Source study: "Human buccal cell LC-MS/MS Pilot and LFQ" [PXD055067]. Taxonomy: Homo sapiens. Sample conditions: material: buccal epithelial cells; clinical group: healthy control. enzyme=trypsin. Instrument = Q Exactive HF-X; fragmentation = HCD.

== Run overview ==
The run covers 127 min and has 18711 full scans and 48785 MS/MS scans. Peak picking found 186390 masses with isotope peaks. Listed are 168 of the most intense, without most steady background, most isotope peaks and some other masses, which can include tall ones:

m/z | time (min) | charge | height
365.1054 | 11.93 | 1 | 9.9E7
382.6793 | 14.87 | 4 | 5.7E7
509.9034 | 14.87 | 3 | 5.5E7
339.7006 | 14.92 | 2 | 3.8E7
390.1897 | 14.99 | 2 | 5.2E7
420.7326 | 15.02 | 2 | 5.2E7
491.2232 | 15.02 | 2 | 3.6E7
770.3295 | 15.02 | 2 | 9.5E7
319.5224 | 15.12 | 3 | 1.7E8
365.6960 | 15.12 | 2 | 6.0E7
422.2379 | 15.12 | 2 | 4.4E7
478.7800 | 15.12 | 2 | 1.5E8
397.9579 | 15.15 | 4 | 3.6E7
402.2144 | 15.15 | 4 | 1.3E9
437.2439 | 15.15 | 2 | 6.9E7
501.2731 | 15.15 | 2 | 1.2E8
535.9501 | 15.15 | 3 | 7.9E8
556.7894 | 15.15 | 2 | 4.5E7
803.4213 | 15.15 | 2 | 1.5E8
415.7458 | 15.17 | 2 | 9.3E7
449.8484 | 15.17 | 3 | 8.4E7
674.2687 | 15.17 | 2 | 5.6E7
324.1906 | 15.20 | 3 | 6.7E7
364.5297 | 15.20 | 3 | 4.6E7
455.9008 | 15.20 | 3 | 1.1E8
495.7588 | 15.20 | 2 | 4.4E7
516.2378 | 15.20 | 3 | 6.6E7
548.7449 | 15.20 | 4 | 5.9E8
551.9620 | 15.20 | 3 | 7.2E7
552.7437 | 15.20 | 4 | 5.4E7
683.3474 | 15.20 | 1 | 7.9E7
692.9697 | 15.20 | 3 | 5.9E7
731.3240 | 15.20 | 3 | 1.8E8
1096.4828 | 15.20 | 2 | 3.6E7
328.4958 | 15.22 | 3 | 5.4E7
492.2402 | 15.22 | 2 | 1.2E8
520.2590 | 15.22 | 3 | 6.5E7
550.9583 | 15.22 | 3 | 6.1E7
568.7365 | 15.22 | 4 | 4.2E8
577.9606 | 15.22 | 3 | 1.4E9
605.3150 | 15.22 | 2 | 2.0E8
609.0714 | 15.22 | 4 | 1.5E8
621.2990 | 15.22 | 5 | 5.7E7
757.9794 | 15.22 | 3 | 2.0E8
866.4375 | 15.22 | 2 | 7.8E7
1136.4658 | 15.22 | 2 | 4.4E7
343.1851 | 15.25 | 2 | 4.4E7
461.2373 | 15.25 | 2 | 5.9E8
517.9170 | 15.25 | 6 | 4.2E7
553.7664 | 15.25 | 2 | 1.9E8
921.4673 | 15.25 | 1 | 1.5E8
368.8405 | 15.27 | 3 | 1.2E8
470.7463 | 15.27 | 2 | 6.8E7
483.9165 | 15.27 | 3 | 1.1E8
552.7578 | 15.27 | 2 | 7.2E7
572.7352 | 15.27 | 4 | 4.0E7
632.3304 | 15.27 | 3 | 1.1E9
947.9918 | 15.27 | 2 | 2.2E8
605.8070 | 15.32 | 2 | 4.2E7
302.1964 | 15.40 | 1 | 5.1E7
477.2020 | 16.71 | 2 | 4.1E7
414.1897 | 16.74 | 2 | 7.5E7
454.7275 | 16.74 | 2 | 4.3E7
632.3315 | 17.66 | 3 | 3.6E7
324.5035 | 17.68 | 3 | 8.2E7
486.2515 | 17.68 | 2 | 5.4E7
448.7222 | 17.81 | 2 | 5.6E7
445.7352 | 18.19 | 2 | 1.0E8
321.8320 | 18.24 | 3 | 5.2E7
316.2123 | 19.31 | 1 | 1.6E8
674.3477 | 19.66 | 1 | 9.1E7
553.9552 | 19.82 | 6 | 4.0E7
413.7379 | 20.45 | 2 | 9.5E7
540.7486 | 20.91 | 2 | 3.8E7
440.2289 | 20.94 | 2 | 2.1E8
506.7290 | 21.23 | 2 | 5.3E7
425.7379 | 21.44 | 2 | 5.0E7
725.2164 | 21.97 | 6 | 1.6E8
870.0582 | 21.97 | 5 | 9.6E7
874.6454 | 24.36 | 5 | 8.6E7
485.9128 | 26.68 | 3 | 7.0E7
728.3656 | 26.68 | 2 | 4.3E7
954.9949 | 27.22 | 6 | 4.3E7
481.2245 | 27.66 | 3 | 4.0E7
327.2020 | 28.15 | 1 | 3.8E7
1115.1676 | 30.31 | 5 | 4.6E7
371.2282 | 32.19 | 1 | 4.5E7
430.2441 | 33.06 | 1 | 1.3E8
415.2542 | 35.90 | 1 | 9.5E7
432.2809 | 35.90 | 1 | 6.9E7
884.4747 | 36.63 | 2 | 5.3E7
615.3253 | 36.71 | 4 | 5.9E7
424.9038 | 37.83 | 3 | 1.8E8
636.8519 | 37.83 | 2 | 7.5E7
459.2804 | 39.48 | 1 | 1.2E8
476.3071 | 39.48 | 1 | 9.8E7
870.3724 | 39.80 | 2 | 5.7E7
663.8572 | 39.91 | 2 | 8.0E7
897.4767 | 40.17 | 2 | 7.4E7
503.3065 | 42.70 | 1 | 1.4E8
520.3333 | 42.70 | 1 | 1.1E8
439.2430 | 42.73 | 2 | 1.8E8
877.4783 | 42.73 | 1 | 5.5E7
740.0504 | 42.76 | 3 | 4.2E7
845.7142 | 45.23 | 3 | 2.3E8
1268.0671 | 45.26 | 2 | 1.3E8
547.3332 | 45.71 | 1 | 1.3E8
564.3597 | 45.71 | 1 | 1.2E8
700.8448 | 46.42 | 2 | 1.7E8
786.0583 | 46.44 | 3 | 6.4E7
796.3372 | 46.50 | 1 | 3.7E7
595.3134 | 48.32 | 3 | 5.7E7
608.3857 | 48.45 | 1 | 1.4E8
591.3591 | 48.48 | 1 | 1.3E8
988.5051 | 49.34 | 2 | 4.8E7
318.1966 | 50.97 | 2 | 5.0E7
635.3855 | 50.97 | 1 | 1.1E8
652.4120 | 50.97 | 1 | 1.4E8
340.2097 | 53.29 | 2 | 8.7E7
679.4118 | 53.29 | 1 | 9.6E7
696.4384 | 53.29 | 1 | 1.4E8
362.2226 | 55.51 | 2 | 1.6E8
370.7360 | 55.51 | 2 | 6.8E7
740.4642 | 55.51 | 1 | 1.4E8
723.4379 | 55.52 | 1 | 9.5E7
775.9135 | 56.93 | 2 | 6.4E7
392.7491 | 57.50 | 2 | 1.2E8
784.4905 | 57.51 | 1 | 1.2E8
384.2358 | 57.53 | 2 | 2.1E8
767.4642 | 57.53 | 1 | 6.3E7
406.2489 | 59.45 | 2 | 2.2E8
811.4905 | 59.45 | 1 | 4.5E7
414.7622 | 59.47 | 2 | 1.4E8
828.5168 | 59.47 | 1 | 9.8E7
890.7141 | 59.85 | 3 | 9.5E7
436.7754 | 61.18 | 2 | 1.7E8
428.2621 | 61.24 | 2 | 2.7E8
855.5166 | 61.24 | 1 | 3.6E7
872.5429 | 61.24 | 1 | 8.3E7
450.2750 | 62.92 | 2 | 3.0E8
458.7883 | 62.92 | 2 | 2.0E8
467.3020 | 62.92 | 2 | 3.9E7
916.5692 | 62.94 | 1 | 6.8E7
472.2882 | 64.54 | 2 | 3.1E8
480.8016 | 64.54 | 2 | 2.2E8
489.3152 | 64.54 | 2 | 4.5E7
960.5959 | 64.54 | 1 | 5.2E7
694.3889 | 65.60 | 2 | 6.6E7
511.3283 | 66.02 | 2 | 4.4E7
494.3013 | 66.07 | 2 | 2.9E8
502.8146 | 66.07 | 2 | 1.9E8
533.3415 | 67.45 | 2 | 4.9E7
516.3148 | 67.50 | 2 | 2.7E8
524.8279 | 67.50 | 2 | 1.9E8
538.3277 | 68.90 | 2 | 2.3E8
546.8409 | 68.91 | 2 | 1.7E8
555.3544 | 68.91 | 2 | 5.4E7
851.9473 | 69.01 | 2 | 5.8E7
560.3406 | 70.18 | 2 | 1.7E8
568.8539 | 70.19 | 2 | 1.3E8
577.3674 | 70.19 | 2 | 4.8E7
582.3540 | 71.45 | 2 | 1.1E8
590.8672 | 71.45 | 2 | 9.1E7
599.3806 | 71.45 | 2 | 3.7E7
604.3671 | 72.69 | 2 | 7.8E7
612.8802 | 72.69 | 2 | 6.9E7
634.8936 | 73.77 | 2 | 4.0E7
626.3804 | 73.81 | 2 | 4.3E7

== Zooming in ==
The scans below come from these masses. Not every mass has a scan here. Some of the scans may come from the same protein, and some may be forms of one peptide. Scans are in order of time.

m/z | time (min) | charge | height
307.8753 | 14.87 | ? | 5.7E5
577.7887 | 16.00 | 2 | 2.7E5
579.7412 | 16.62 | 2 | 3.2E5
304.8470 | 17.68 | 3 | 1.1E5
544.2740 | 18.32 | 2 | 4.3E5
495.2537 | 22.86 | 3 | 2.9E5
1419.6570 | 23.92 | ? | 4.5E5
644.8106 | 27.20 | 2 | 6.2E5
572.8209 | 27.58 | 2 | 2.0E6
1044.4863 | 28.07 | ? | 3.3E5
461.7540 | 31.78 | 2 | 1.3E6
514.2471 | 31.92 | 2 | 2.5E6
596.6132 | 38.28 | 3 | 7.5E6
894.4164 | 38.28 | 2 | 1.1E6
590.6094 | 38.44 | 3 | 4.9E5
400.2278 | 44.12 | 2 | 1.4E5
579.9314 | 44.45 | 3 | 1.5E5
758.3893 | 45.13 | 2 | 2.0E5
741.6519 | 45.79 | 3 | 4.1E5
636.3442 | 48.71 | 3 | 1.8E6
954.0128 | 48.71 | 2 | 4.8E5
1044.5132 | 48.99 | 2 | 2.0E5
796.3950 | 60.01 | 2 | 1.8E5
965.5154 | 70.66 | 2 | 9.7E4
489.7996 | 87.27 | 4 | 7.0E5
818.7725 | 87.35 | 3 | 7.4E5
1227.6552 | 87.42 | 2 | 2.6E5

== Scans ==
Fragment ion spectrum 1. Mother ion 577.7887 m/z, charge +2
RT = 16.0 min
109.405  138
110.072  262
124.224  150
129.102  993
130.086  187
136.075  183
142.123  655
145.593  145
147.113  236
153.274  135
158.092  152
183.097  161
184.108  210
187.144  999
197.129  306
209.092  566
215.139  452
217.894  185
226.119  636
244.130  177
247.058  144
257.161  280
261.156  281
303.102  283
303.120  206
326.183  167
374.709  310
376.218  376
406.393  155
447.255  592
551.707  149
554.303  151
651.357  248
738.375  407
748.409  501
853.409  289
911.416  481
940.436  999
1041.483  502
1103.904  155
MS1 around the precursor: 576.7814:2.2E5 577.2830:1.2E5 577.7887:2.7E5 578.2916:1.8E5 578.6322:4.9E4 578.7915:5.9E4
Explained peaks: y1 = 147.113 | y3 = 376.218 | y4 = 447.255 | y6 = 738.375 | y7 = 853.409 | y8 = 940.436 | y9 = 1041.483 | b2 = 215.139 | y1-H2O = 129.102 | y1-NH3 = 130.086 | y2-H2O = 257.161 | b2-H2O = 197.129 | a2 = 187.144 | Imm-Y = 136.075
Interpretation: ITSDYQATQK
Confidence in the match: almost certain

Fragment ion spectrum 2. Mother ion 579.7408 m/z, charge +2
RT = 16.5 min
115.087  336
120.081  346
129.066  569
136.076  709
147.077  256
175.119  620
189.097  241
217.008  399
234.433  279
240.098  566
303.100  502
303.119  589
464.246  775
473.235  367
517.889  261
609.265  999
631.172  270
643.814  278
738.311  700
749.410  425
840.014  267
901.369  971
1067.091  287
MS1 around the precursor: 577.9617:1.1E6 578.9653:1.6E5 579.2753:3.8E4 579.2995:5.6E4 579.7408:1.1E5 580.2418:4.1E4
Explained peaks: y1 = 175.119 | y5 = 609.265 | y6 = 738.311 | y7 = 901.369 | b2-H2O = 240.098 | Imm-Y = 136.076
Interpretation: EQYEAM[Dioxidation]AER
Confidence in the match: highly likely

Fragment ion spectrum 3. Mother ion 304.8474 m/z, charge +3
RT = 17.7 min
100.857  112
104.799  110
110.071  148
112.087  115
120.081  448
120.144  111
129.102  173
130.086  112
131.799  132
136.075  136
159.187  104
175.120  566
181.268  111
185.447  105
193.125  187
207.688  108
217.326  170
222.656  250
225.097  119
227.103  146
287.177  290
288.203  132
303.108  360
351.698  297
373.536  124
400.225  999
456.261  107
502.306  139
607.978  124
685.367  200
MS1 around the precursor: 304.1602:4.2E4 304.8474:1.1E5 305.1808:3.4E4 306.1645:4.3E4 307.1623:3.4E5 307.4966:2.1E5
Explained peaks: y1 = 175.120 | y3(2+) = 222.656 | y4(2+) = 287.177 | y5(2+) = 351.698 | y6(2+) = 400.225 | y5-NH3 = 685.367 | internal PE = 227.103 | Imm-R-NH3 = 112.087
Interpretation: LPEEIRR
Confidence in the match: highly likely

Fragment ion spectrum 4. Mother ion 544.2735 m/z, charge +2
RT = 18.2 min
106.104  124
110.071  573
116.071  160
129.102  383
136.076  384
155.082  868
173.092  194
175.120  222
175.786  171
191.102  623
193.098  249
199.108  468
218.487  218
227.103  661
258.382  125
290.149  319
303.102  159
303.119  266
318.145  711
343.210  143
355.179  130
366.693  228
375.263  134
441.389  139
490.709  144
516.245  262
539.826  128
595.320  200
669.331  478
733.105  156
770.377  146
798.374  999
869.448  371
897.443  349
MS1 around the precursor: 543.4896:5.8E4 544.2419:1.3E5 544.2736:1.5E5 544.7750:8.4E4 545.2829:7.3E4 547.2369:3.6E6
Explained peaks: y2 = 191.102 | b3 = 343.210 | b6 = 669.331 | b7 = 798.374 | b8 = 897.443 | y2-H2O = 173.092 | a7 = 770.377 | a8 = 869.448
Interpretation: SVRPNDEVTA
Confidence in the match: more likely than not

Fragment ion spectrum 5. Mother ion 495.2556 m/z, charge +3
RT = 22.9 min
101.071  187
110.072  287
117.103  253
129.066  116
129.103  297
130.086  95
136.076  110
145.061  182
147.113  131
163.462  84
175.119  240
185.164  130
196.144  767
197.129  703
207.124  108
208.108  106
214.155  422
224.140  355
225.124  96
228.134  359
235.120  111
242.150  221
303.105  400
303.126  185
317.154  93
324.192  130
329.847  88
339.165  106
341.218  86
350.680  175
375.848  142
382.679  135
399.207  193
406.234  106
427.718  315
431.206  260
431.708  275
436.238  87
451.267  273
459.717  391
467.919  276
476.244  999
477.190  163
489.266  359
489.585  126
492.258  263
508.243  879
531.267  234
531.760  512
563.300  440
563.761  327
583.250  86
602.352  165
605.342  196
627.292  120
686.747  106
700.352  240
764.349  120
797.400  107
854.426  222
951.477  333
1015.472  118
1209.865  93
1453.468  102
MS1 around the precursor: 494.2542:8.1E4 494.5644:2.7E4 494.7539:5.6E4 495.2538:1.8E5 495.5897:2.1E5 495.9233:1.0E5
Explained peaks: y1 = 175.119 | y5 = 627.292 | y6 = 764.349 | y6(2+) = 382.679 | y7(2+) = 431.206 | y8(2+) = 459.717 | y9 = 1015.472 | y9(2+) = 508.243 | b2 = 242.150 | b3 = 341.218 | y4-CH4SO = 492.258 | y6-CH4SO = 700.352 | y6-CH4SO(2+) = 350.680 | y7-CH4SO = 797.400 | y7-CH4SO(2+) = 399.207 | y8-CH4SO = 854.426 | y8-CH4SO(2+) = 427.718 | y9-CH4SO = 951.477 | y9-CH4SO(2+) = 476.244 | y10-NH3(2+) = 563.761 | b2-H2O = 224.140 | b2-NH3 = 225.124 | b3-NH3 = 324.192 | b4-H2O = 451.267 | b6-H2O = 605.342 | a1 = 101.071 | a2 = 214.155 | Imm-H = 110.072 | Imm-Y = 136.076 | y7(2+) M+1 = 431.708
Interpretation: QLVQPGPHAM[Oxidation]YAR
Confidence in the match: almost certain

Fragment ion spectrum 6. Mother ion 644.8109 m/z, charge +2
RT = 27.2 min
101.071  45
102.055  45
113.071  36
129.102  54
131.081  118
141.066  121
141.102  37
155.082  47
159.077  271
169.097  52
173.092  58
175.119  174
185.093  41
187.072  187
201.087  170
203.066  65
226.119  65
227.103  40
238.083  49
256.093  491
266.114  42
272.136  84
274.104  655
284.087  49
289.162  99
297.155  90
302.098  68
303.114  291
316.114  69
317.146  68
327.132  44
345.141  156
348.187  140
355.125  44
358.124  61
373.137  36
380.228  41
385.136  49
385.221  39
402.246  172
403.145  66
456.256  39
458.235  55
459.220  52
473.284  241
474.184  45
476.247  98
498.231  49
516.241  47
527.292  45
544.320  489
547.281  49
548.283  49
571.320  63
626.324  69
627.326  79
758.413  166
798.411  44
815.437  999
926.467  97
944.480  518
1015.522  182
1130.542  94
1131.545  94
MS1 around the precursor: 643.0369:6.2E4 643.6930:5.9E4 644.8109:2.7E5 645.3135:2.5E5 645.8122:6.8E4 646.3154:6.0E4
Explained peaks: y1 = 175.119 | y2 = 289.162 | y3 = 402.246 | y4 = 473.284 | y5 = 544.320 | y7 = 758.413 | y8 = 815.437 | y9 = 944.480 | y10 = 1015.522 | y11 = 1130.542 | b2 = 159.077 | b3 = 274.104 | b4 = 345.141 | b5 = 474.184 | y2-NH3 = 272.136 | y3-NH3 = 385.221 | y4-NH3 = 456.256 | y5-NH3 = 527.292 | y8-NH3 = 798.411 | y9-H2O = 926.467 | b2-H2O = 141.066 | b3-H2O = 256.093 | b4-H2O = 327.132 | a2 = 131.081 | a4 = 317.146 | internal AE-CO = 173.092 | internal DA = 187.072 | internal AE = 201.087 | internal SD = 203.066 | internal EGD-H2O = 284.087 | internal EGD = 302.098 | internal DAE = 316.114 | internal DAEG = 373.137 | internal SDAE = 403.145 | Imm-E = 102.055 | y11 M+1 = 1131.545
Interpretation: ASDAEGDVAALNR
Confidence in the match: almost certain

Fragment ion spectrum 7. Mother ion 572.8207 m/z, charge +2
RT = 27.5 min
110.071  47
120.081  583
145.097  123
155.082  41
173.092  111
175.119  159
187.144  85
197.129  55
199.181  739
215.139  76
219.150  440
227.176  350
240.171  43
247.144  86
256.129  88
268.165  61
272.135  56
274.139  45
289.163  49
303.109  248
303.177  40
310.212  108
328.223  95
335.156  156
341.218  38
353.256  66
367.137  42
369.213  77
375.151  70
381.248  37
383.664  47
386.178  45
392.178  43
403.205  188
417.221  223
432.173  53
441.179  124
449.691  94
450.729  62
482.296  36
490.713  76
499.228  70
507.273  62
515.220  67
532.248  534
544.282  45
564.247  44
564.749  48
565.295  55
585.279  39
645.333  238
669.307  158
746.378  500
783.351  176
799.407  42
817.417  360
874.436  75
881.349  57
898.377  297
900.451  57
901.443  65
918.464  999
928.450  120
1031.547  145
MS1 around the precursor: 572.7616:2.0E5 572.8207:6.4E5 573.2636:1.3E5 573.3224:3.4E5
Explained peaks: y1 = 175.119 | y2 = 289.163 | y3 = 403.205 | y4 = 532.248 | y5 = 645.333 | y6 = 746.378 | y7 = 817.417 | y8 = 918.464 | y9 = 1031.547 | b2 = 227.176 | b3 = 328.223 | y2-NH3 = 272.135 | y3-NH3 = 386.178 | y4-NH3 = 515.220 | y7-H2O = 799.407 | y8-H2O = 900.451 | y8-NH3 = 901.443 | y8-H2O(2+) = 450.729 | y9-H2O(2+) = 507.273 | b3-H2O = 310.212 | b4-H2O = 381.248 | b5-H2O = 482.296 | a2 = 199.181 | internal TA-CO = 145.097 | internal TA-H2O = 155.082 | internal TA = 173.092 | internal LT-CO = 187.144 | internal LT-H2O = 197.129 | internal LT = 215.139 | internal TAT-H2O = 256.129 | internal TAT = 274.139
Interpretation: ILTATIENNR
Confidence in the match: almost certain

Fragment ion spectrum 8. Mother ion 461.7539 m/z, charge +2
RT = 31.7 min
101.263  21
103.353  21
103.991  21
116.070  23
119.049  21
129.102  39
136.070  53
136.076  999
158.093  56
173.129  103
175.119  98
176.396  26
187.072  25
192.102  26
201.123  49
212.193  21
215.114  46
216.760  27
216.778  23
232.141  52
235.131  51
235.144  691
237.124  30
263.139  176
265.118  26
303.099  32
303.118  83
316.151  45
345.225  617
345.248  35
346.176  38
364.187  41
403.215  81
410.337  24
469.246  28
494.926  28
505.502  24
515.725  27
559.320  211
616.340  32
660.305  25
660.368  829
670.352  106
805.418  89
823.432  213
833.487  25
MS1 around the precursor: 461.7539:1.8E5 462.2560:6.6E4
Explained peaks: y1 = 175.119 | y2 = 232.141 | y3 = 345.225 | y5 = 559.320 | y6 = 660.368 | y7 = 823.432 | b2 = 263.139 | b3 = 364.187 | y1-NH3 = 158.093 | y2-NH3 = 215.114 | y7-H2O = 805.418 | y7-H2O(2+) = 403.215 | b3-H2O = 346.176 | a2 = 235.144 | internal TV-CO = 173.129 | internal TV = 201.123 | internal YT-CO = 237.124 | internal YT = 265.118 | internal TVD = 316.151 | Imm-Y = 136.076
Interpretation: VYTVDLGR
Confidence in the match: almost certain

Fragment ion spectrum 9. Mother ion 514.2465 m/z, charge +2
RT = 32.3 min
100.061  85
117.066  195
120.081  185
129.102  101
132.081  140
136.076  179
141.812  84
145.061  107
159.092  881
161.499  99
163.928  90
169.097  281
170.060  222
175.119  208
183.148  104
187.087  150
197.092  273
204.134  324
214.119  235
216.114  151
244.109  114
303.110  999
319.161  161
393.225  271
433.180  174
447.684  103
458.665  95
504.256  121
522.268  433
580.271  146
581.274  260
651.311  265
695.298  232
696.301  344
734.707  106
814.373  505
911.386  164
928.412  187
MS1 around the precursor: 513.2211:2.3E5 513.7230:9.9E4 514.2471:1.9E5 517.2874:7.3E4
Explained peaks: y1 = 175.119 | y3 = 393.225 | y4 = 522.268 | y5 = 651.311 | y6 = 814.373 | y7 = 928.412 | b2 = 214.119 | y4-H2O = 504.256 | y7-NH3 = 911.386 | b2-NH3 = 197.092 | Imm-F = 120.081 | Imm-Y = 136.076
Interpretation: VNYEEFAR
Confidence in the match: almost certain

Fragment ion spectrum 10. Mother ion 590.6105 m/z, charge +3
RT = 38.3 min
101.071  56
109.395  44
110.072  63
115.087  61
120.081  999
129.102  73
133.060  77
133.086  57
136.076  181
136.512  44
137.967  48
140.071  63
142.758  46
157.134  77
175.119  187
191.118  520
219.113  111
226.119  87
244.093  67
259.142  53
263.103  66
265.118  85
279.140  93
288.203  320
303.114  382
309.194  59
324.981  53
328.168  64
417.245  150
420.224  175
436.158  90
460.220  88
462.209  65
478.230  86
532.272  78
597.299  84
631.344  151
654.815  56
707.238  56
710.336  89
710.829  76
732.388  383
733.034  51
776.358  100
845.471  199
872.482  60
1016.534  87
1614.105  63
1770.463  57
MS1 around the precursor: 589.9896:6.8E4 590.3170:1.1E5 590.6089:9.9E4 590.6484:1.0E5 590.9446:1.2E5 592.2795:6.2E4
Explained peaks: y1 = 175.119 | y2 = 288.203 | y3 = 417.245 | y4 = 532.272 | y5 = 631.344 | y6 = 732.388 | y7 = 845.471 | y11(2+) = 597.299 | y12(2+) = 654.815 | y14(2+) = 776.358 | b2 = 219.113 | y13-NH3(2+) = 710.336 | a2 = 191.118 | internal DQ = 244.093 | internal FD = 263.103 | Imm-Q = 101.071 | Imm-H = 110.072 | Imm-F = 120.081
Interpretation: AFDQDGD[Dehydrated]GHITVDELR
Confidence in the match: more likely than not

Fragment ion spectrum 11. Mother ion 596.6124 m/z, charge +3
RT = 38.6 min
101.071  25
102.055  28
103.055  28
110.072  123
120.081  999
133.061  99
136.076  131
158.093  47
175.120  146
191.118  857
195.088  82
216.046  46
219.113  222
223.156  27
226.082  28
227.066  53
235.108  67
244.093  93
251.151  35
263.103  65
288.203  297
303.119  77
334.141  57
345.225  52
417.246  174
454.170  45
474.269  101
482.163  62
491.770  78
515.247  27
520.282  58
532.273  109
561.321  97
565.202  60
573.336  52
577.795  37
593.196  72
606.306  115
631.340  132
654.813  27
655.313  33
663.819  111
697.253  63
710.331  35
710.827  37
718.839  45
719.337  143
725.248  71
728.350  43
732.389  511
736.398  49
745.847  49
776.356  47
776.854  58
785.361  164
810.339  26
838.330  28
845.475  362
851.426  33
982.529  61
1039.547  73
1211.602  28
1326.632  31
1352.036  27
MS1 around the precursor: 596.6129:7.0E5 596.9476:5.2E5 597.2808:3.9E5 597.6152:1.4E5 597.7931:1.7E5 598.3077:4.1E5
Explained peaks: y1 = 175.120 | y2 = 288.203 | y3 = 417.246 | y4 = 532.273 | y5 = 631.340 | y6 = 732.389 | y7 = 845.475 | y8 = 982.529 | y8(2+) = 491.770 | y9 = 1039.547 | y9(2+) = 520.282 | y10(2+) = 577.795 | y11 = 1211.602 | y11(2+) = 606.306 | y12 = 1326.632 | y12(2+) = 663.819 | y14(2+) = 785.361 | b2 = 219.113 | b3 = 334.141 | y1-NH3 = 158.093 | y4-NH3 = 515.247 | y12-H2O(2+) = 654.813 | y13-H2O(2+) = 718.839 | y13-NH3(2+) = 719.337 | y14-H2O(2+) = 776.356 | y14-NH3(2+) = 776.854 | a2 = 191.118 | internal GH = 195.088 | internal HI-CO = 223.156 | internal FD-CO = 235.108 | internal DQ = 244.093 | internal HI = 251.151 | internal FD = 263.103 | Imm-Q = 101.071 | Imm-E = 102.055 | Imm-H = 110.072 | Imm-F = 120.081 | y12-H2O(2+) M+1 = 655.313
Interpretation: AFDQDGDGHITVDELR
Confidence in the match: almost certain

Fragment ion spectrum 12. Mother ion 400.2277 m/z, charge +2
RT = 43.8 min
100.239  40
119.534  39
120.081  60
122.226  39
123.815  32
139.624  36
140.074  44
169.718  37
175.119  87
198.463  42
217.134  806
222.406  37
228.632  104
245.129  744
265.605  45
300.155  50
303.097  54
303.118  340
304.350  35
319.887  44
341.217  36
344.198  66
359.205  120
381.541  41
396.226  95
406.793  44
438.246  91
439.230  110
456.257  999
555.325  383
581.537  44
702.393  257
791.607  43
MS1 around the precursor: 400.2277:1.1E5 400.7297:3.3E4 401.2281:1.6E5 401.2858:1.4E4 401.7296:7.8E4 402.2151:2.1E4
Explained peaks: y1 = 175.119 | y3 = 359.205 | y4 = 456.257 | y4(2+) = 228.632 | y5 = 555.325 | y6 = 702.393 | b2 = 245.129 | b3 = 344.198 | y4-H2O = 438.246 | y4-NH3 = 439.230 | a2 = 217.134 | Imm-F = 120.081
Interpretation: PFVPPSR
Confidence in the match: almost certain

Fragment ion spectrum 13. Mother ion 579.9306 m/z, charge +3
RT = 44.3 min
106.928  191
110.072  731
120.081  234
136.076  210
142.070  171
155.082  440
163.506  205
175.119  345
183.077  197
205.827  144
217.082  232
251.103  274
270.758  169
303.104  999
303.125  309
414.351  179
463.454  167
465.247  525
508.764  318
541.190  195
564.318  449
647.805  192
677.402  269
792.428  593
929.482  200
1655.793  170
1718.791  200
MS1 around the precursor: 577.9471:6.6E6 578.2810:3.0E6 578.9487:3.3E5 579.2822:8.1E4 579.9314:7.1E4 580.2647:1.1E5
Explained peaks: y1 = 175.119 | y4 = 564.318 | y5 = 677.402 | y6 = 792.428 | y7 = 929.482 | y7(2+) = 465.247 | y8(2+) = 508.764 | y10(2+) = 647.805 | b2-NH3 = 183.077 | b5-H2O = 541.190 | internal YS = 251.103 | Imm-H = 110.072 | Imm-Y = 136.076
Interpretation: QADEDYSHDLM[Dioxidation]LLR
Confidence in the match: highly likely

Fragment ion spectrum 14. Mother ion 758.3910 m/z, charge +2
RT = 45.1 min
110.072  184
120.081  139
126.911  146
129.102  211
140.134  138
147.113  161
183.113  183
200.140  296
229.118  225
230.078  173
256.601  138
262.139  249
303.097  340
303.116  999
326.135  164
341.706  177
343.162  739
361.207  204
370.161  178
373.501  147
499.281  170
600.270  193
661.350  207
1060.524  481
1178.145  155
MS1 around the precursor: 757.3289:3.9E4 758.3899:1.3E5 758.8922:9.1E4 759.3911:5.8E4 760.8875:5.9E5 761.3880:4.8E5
Explained peaks: y1 = 147.113 | y2 = 262.139 | y3 = 361.207 | y6 = 661.350 | y10 = 1060.524 | b2 = 229.118 | b3 = 343.162 | y1-H2O = 129.102 | b3-NH3 = 326.135
Interpretation: LDNLGNDLSNVVDK
Confidence in the match: almost certain

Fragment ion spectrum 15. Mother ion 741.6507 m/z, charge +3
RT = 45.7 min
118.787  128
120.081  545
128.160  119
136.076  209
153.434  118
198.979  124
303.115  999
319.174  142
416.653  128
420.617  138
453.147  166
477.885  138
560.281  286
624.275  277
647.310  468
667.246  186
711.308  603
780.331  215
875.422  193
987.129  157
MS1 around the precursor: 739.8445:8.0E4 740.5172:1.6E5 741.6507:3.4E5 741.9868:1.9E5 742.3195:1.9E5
Explained peaks: y3 = 319.174 | y6 = 624.275 | y7 = 711.308 | b4 = 453.147 | b6 = 667.246 | b7 = 780.331 | y6-CH4SO = 560.281 | y7-CH4SO = 647.310 | y9-CH4SO = 875.422 | Imm-F = 120.081
Interpretation: TMGM[Dioxidation]VDIFNGDADLSGM[Oxidation]TGSR
Confidence in the match: less likely
Also possible: TM[Dioxidation]GMVDIFNGDADLSGM[Oxidation]TGSR [less likely]
The peaks do not settle the modification site.

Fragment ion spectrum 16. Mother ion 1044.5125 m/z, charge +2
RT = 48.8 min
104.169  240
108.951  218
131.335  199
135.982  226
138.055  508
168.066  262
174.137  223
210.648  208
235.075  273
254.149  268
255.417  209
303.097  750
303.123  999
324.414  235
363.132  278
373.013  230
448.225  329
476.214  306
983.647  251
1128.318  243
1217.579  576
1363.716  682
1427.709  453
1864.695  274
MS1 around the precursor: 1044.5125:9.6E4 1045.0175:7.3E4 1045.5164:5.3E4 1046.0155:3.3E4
Explained peaks: y10 = 1217.579 | y12 = 1427.709 | b2 = 235.075 | b4 = 363.132 | b5 = 476.214 | y12-CH4SO = 1363.716 | a5 = 448.225
Interpretation: AM[Dioxidation]AGLGQPLPQEELDAM[Oxidation]IR
Confidence in the match: about even

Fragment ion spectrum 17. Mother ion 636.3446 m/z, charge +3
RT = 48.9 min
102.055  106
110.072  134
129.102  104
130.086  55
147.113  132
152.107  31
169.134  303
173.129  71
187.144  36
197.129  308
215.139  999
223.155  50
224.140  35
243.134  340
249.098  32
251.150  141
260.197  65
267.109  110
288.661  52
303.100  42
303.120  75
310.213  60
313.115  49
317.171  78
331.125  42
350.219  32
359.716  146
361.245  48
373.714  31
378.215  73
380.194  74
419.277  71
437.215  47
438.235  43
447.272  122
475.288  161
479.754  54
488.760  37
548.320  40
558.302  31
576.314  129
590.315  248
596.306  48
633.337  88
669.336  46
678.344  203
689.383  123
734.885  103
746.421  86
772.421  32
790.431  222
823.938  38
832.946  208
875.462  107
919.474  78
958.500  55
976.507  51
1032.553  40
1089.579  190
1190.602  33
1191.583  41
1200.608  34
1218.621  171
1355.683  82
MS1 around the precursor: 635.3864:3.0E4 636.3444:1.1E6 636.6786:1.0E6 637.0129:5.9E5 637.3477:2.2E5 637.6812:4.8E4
Explained peaks: y1 = 147.113 | y2 = 260.197 | y3 = 361.245 | y4 = 475.288 | y5 = 590.315 | y6 = 689.383 | y7 = 790.431 | y8 = 919.474 | y9 = 1032.553 | y10 = 1089.579 | y12 = 1355.683 | y12(2+) = 678.344 | y13(2+) = 734.885 | y15(2+) = 832.946 | b2 = 243.134 | b8 = 875.462 | b8(2+) = 438.235 | y1-H2O = 129.102 | y1-NH3 = 130.086 | y7-H2O = 772.421 | y12-H2O(2+) = 669.336 | y15-H2O(2+) = 823.938 | a2 = 215.139 | internal PV-CO = 169.134 | internal PV = 197.129 | internal LH-CO = 223.155 | internal HE-H2O = 249.098 | internal LH = 251.150 | internal HE = 267.109 | internal PVL = 310.213 | internal DNT-H2O = 313.115 | internal DNT = 331.125 | internal VLH = 350.219 | internal LHE = 380.194 | internal LHEG = 437.215 | internal PVLH = 447.272 | internal PVLHE = 576.314 | internal PVLHEG = 633.337 | Imm-E = 102.055 | Imm-H = 110.072
Interpretation: LEPVLHEGLETVDNTLK
Confidence in the match: almost certain

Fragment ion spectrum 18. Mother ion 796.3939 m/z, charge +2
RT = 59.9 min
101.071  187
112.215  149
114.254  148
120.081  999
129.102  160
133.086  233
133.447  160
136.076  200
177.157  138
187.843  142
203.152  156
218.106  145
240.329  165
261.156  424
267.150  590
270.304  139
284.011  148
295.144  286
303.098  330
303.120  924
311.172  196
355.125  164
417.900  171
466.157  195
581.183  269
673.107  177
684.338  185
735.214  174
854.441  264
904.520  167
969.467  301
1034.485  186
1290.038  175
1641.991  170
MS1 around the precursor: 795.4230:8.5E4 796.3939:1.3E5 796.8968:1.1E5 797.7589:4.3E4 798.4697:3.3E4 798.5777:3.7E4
Explained peaks: y2 = 261.156 | y5 = 684.338 | y7 = 854.441 | y8 = 969.467 | b2 = 295.144 | y1-H2O = 129.102 | a2 = 267.150 | Imm-Q = 101.071 | Imm-F = 120.081
Interpretation: FFQSLDGIM[Dioxidation]FINK
Confidence in the match: about even

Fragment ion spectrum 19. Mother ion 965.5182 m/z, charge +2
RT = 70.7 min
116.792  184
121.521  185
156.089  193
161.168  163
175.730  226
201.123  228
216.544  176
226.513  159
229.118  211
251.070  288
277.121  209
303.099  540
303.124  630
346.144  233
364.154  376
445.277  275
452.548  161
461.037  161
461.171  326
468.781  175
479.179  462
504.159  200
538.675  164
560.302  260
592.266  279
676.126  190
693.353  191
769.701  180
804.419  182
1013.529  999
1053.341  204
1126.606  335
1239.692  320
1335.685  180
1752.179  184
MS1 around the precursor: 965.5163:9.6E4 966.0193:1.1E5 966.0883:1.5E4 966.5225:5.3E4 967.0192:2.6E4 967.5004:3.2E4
Explained peaks: y4 = 445.277 | y5 = 560.302 | y9 = 1013.529 | y10 = 1126.606 | y11 = 1239.692 | b2 = 229.118 | b4 = 479.179 | b5 = 592.266 | b7 = 804.419 | b4-H2O = 461.171 | a2 = 201.123 | internal SM[Dioxidation] = 251.070 | internal M[Dioxidation]I = 277.121 | internal LSM[Dioxidation]-H2O = 346.144 | internal LSM[Dioxidation] = 364.154
Interpretation: DLSM[Dioxidation]IVLLPNEIDGLQK
Confidence in the match: highly likely

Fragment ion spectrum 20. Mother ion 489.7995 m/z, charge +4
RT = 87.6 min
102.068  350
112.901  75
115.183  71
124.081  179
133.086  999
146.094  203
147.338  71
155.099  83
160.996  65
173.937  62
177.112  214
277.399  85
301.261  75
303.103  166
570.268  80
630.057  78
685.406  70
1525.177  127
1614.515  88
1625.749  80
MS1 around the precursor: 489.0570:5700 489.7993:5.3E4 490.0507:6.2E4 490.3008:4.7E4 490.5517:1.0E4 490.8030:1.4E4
Explained peaks: none
Interpretation: unidentified

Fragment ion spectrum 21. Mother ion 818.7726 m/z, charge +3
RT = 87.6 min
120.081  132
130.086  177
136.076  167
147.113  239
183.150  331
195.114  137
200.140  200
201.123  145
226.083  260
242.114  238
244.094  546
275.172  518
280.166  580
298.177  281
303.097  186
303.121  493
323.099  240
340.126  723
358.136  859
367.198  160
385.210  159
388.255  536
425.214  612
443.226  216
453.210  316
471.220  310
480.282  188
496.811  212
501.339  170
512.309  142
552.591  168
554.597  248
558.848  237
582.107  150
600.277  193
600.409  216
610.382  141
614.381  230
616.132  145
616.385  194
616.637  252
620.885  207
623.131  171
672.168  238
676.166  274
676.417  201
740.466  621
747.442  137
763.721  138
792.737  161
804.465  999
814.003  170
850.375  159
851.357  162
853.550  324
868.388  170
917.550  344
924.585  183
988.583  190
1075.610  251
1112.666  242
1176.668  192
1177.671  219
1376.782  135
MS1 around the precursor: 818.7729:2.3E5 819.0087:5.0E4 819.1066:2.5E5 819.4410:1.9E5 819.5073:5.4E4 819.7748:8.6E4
Explained peaks: y1 = 147.113 | y3 = 275.172 | y4 = 388.255 | y5 = 501.339 | y6 = 600.409 | y7 = 747.442 | y8 = 804.465 | y9 = 917.550 | y10 = 988.583 | y11 = 1075.610 | y12 = 1176.668 | y14 = 1376.782 | b2 = 244.094 | b3 = 358.136 | b4 = 471.220 | b7 = 868.388 | y1-NH3 = 130.086 | y2-H2O = 200.140 | y2-NH3 = 201.123 | y8-CH4SO = 740.466 | y9-CH4SO = 853.550 | y10-CH4SO = 924.585 | y12-CH4SO = 1112.666 | b2-H2O = 226.083 | b3-H2O = 340.126 | b4-H2O = 453.210 | b5-H2O = 600.277 | b7-H2O = 850.375 | b7-NH3 = 851.357 | a4 = 443.226 | internal SPI-H2O = 280.166 | internal SPI = 298.177 | internal SPIS = 385.210 | internal PISIT = 512.309 | Imm-F = 120.081 | Imm-Y = 136.076 | y12 M+1 = 1177.671
Interpretation: ENNIFYSPISITSALGM[Oxidation]VLLGAK
Confidence in the match: almost certain

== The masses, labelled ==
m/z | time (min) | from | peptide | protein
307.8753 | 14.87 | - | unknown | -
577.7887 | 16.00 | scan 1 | ITSDYQATQK | DSG3
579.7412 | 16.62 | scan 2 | EQYEAM[Dioxidation]AER | KRT13 (or a close relative), a contaminant
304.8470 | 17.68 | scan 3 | LPEEIRR | CKAP4 (or a close relative)
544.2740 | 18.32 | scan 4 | SVRPNDEVTA (uncertain) | PIP, if the peptide is right
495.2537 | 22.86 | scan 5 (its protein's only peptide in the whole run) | QLVQPGPHAM[Oxidation]YAR | PRSS27 (rests on one peptide)
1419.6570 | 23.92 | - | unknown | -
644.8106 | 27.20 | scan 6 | ASDAEGDVAALNR | TPM4
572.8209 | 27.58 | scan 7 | ILTATIENNR | KRT13 (or a close relative), a contaminant
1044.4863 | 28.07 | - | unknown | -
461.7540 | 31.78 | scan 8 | VYTVDLGR | PIGR
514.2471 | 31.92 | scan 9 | VNYEEFAR | CALML5, a contaminant
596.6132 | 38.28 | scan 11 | AFDQDGDGHITVDELR | CALML5, a contaminant
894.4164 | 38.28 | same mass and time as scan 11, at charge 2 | AFDQDGDGHITVDELR | CALML5, a contaminant
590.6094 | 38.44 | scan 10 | AFDQDGD[Dehydrated]GHITVDELR (uncertain) | CALML5, a contaminant, if the peptide is right
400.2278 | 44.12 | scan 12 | PFVPPSR | PRR27
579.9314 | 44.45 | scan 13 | QADEDYSHDLM[Dioxidation]LLR | KLK1
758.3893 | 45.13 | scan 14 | LDNLGNDLSNVVDK | BPIFA2
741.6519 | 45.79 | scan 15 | TMGM[Dioxidation]VDIFNGDADLSGM[Oxidation]TGSR (only a guess) | SERPINB3, if the peptide is right
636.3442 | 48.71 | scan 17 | LEPVLHEGLETVDNTLK | BPIFA2
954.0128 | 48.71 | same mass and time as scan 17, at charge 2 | LEPVLHEGLETVDNTLK | BPIFA2
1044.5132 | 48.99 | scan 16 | AM[Dioxidation]AGLGQPLPQEELDAM[Oxidation]IR (only a guess) | CALML5, a contaminant, if the peptide is right
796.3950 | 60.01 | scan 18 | FFQSLDGIM[Dioxidation]FINK (only a guess) | SPINK5, if the peptide is right
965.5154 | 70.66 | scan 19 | DLSM[Dioxidation]IVLLPNEIDGLQK | SERPINB3 (or a close relative)
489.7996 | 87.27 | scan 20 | unknown | -
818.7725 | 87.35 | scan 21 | ENNIFYSPISITSALGM[Oxidation]VLLGAK | SERPINB3 (or a close relative)
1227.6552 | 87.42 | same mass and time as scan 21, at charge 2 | ENNIFYSPISITSALGM[Oxidation]VLLGAK | SERPINB3 (or a close relative)

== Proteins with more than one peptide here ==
- Scans 2 and 7: 2 peptides of Keratin, type I cytoskeletal 13 (KRT13, P13646), a common contaminant. These scans cover residues 166-175 and 279-287 of its 458 residues.
- Scans 9 and 11: 2 peptides of Calmodulin-like protein 5 (CALML5, Q9NZT1), a common contaminant. These scans cover residues 89-104 and 134-141 of its 146 residues. Scans 10 and 16 may belong here too.
- Scans 14 and 17: 2 peptides of BPI fold-containing family A member 2 (BPIFA2, Q96DR5). These scans cover residues 22-52 of its 249 residues.
- Scans 19 and 21: 2 peptides of Serpin B3 (SERPINB3, P29508). These scans cover residues 24-46 and 240-256 of its 390 residues. Each could also come from a close relative. Scan 15 may belong here too.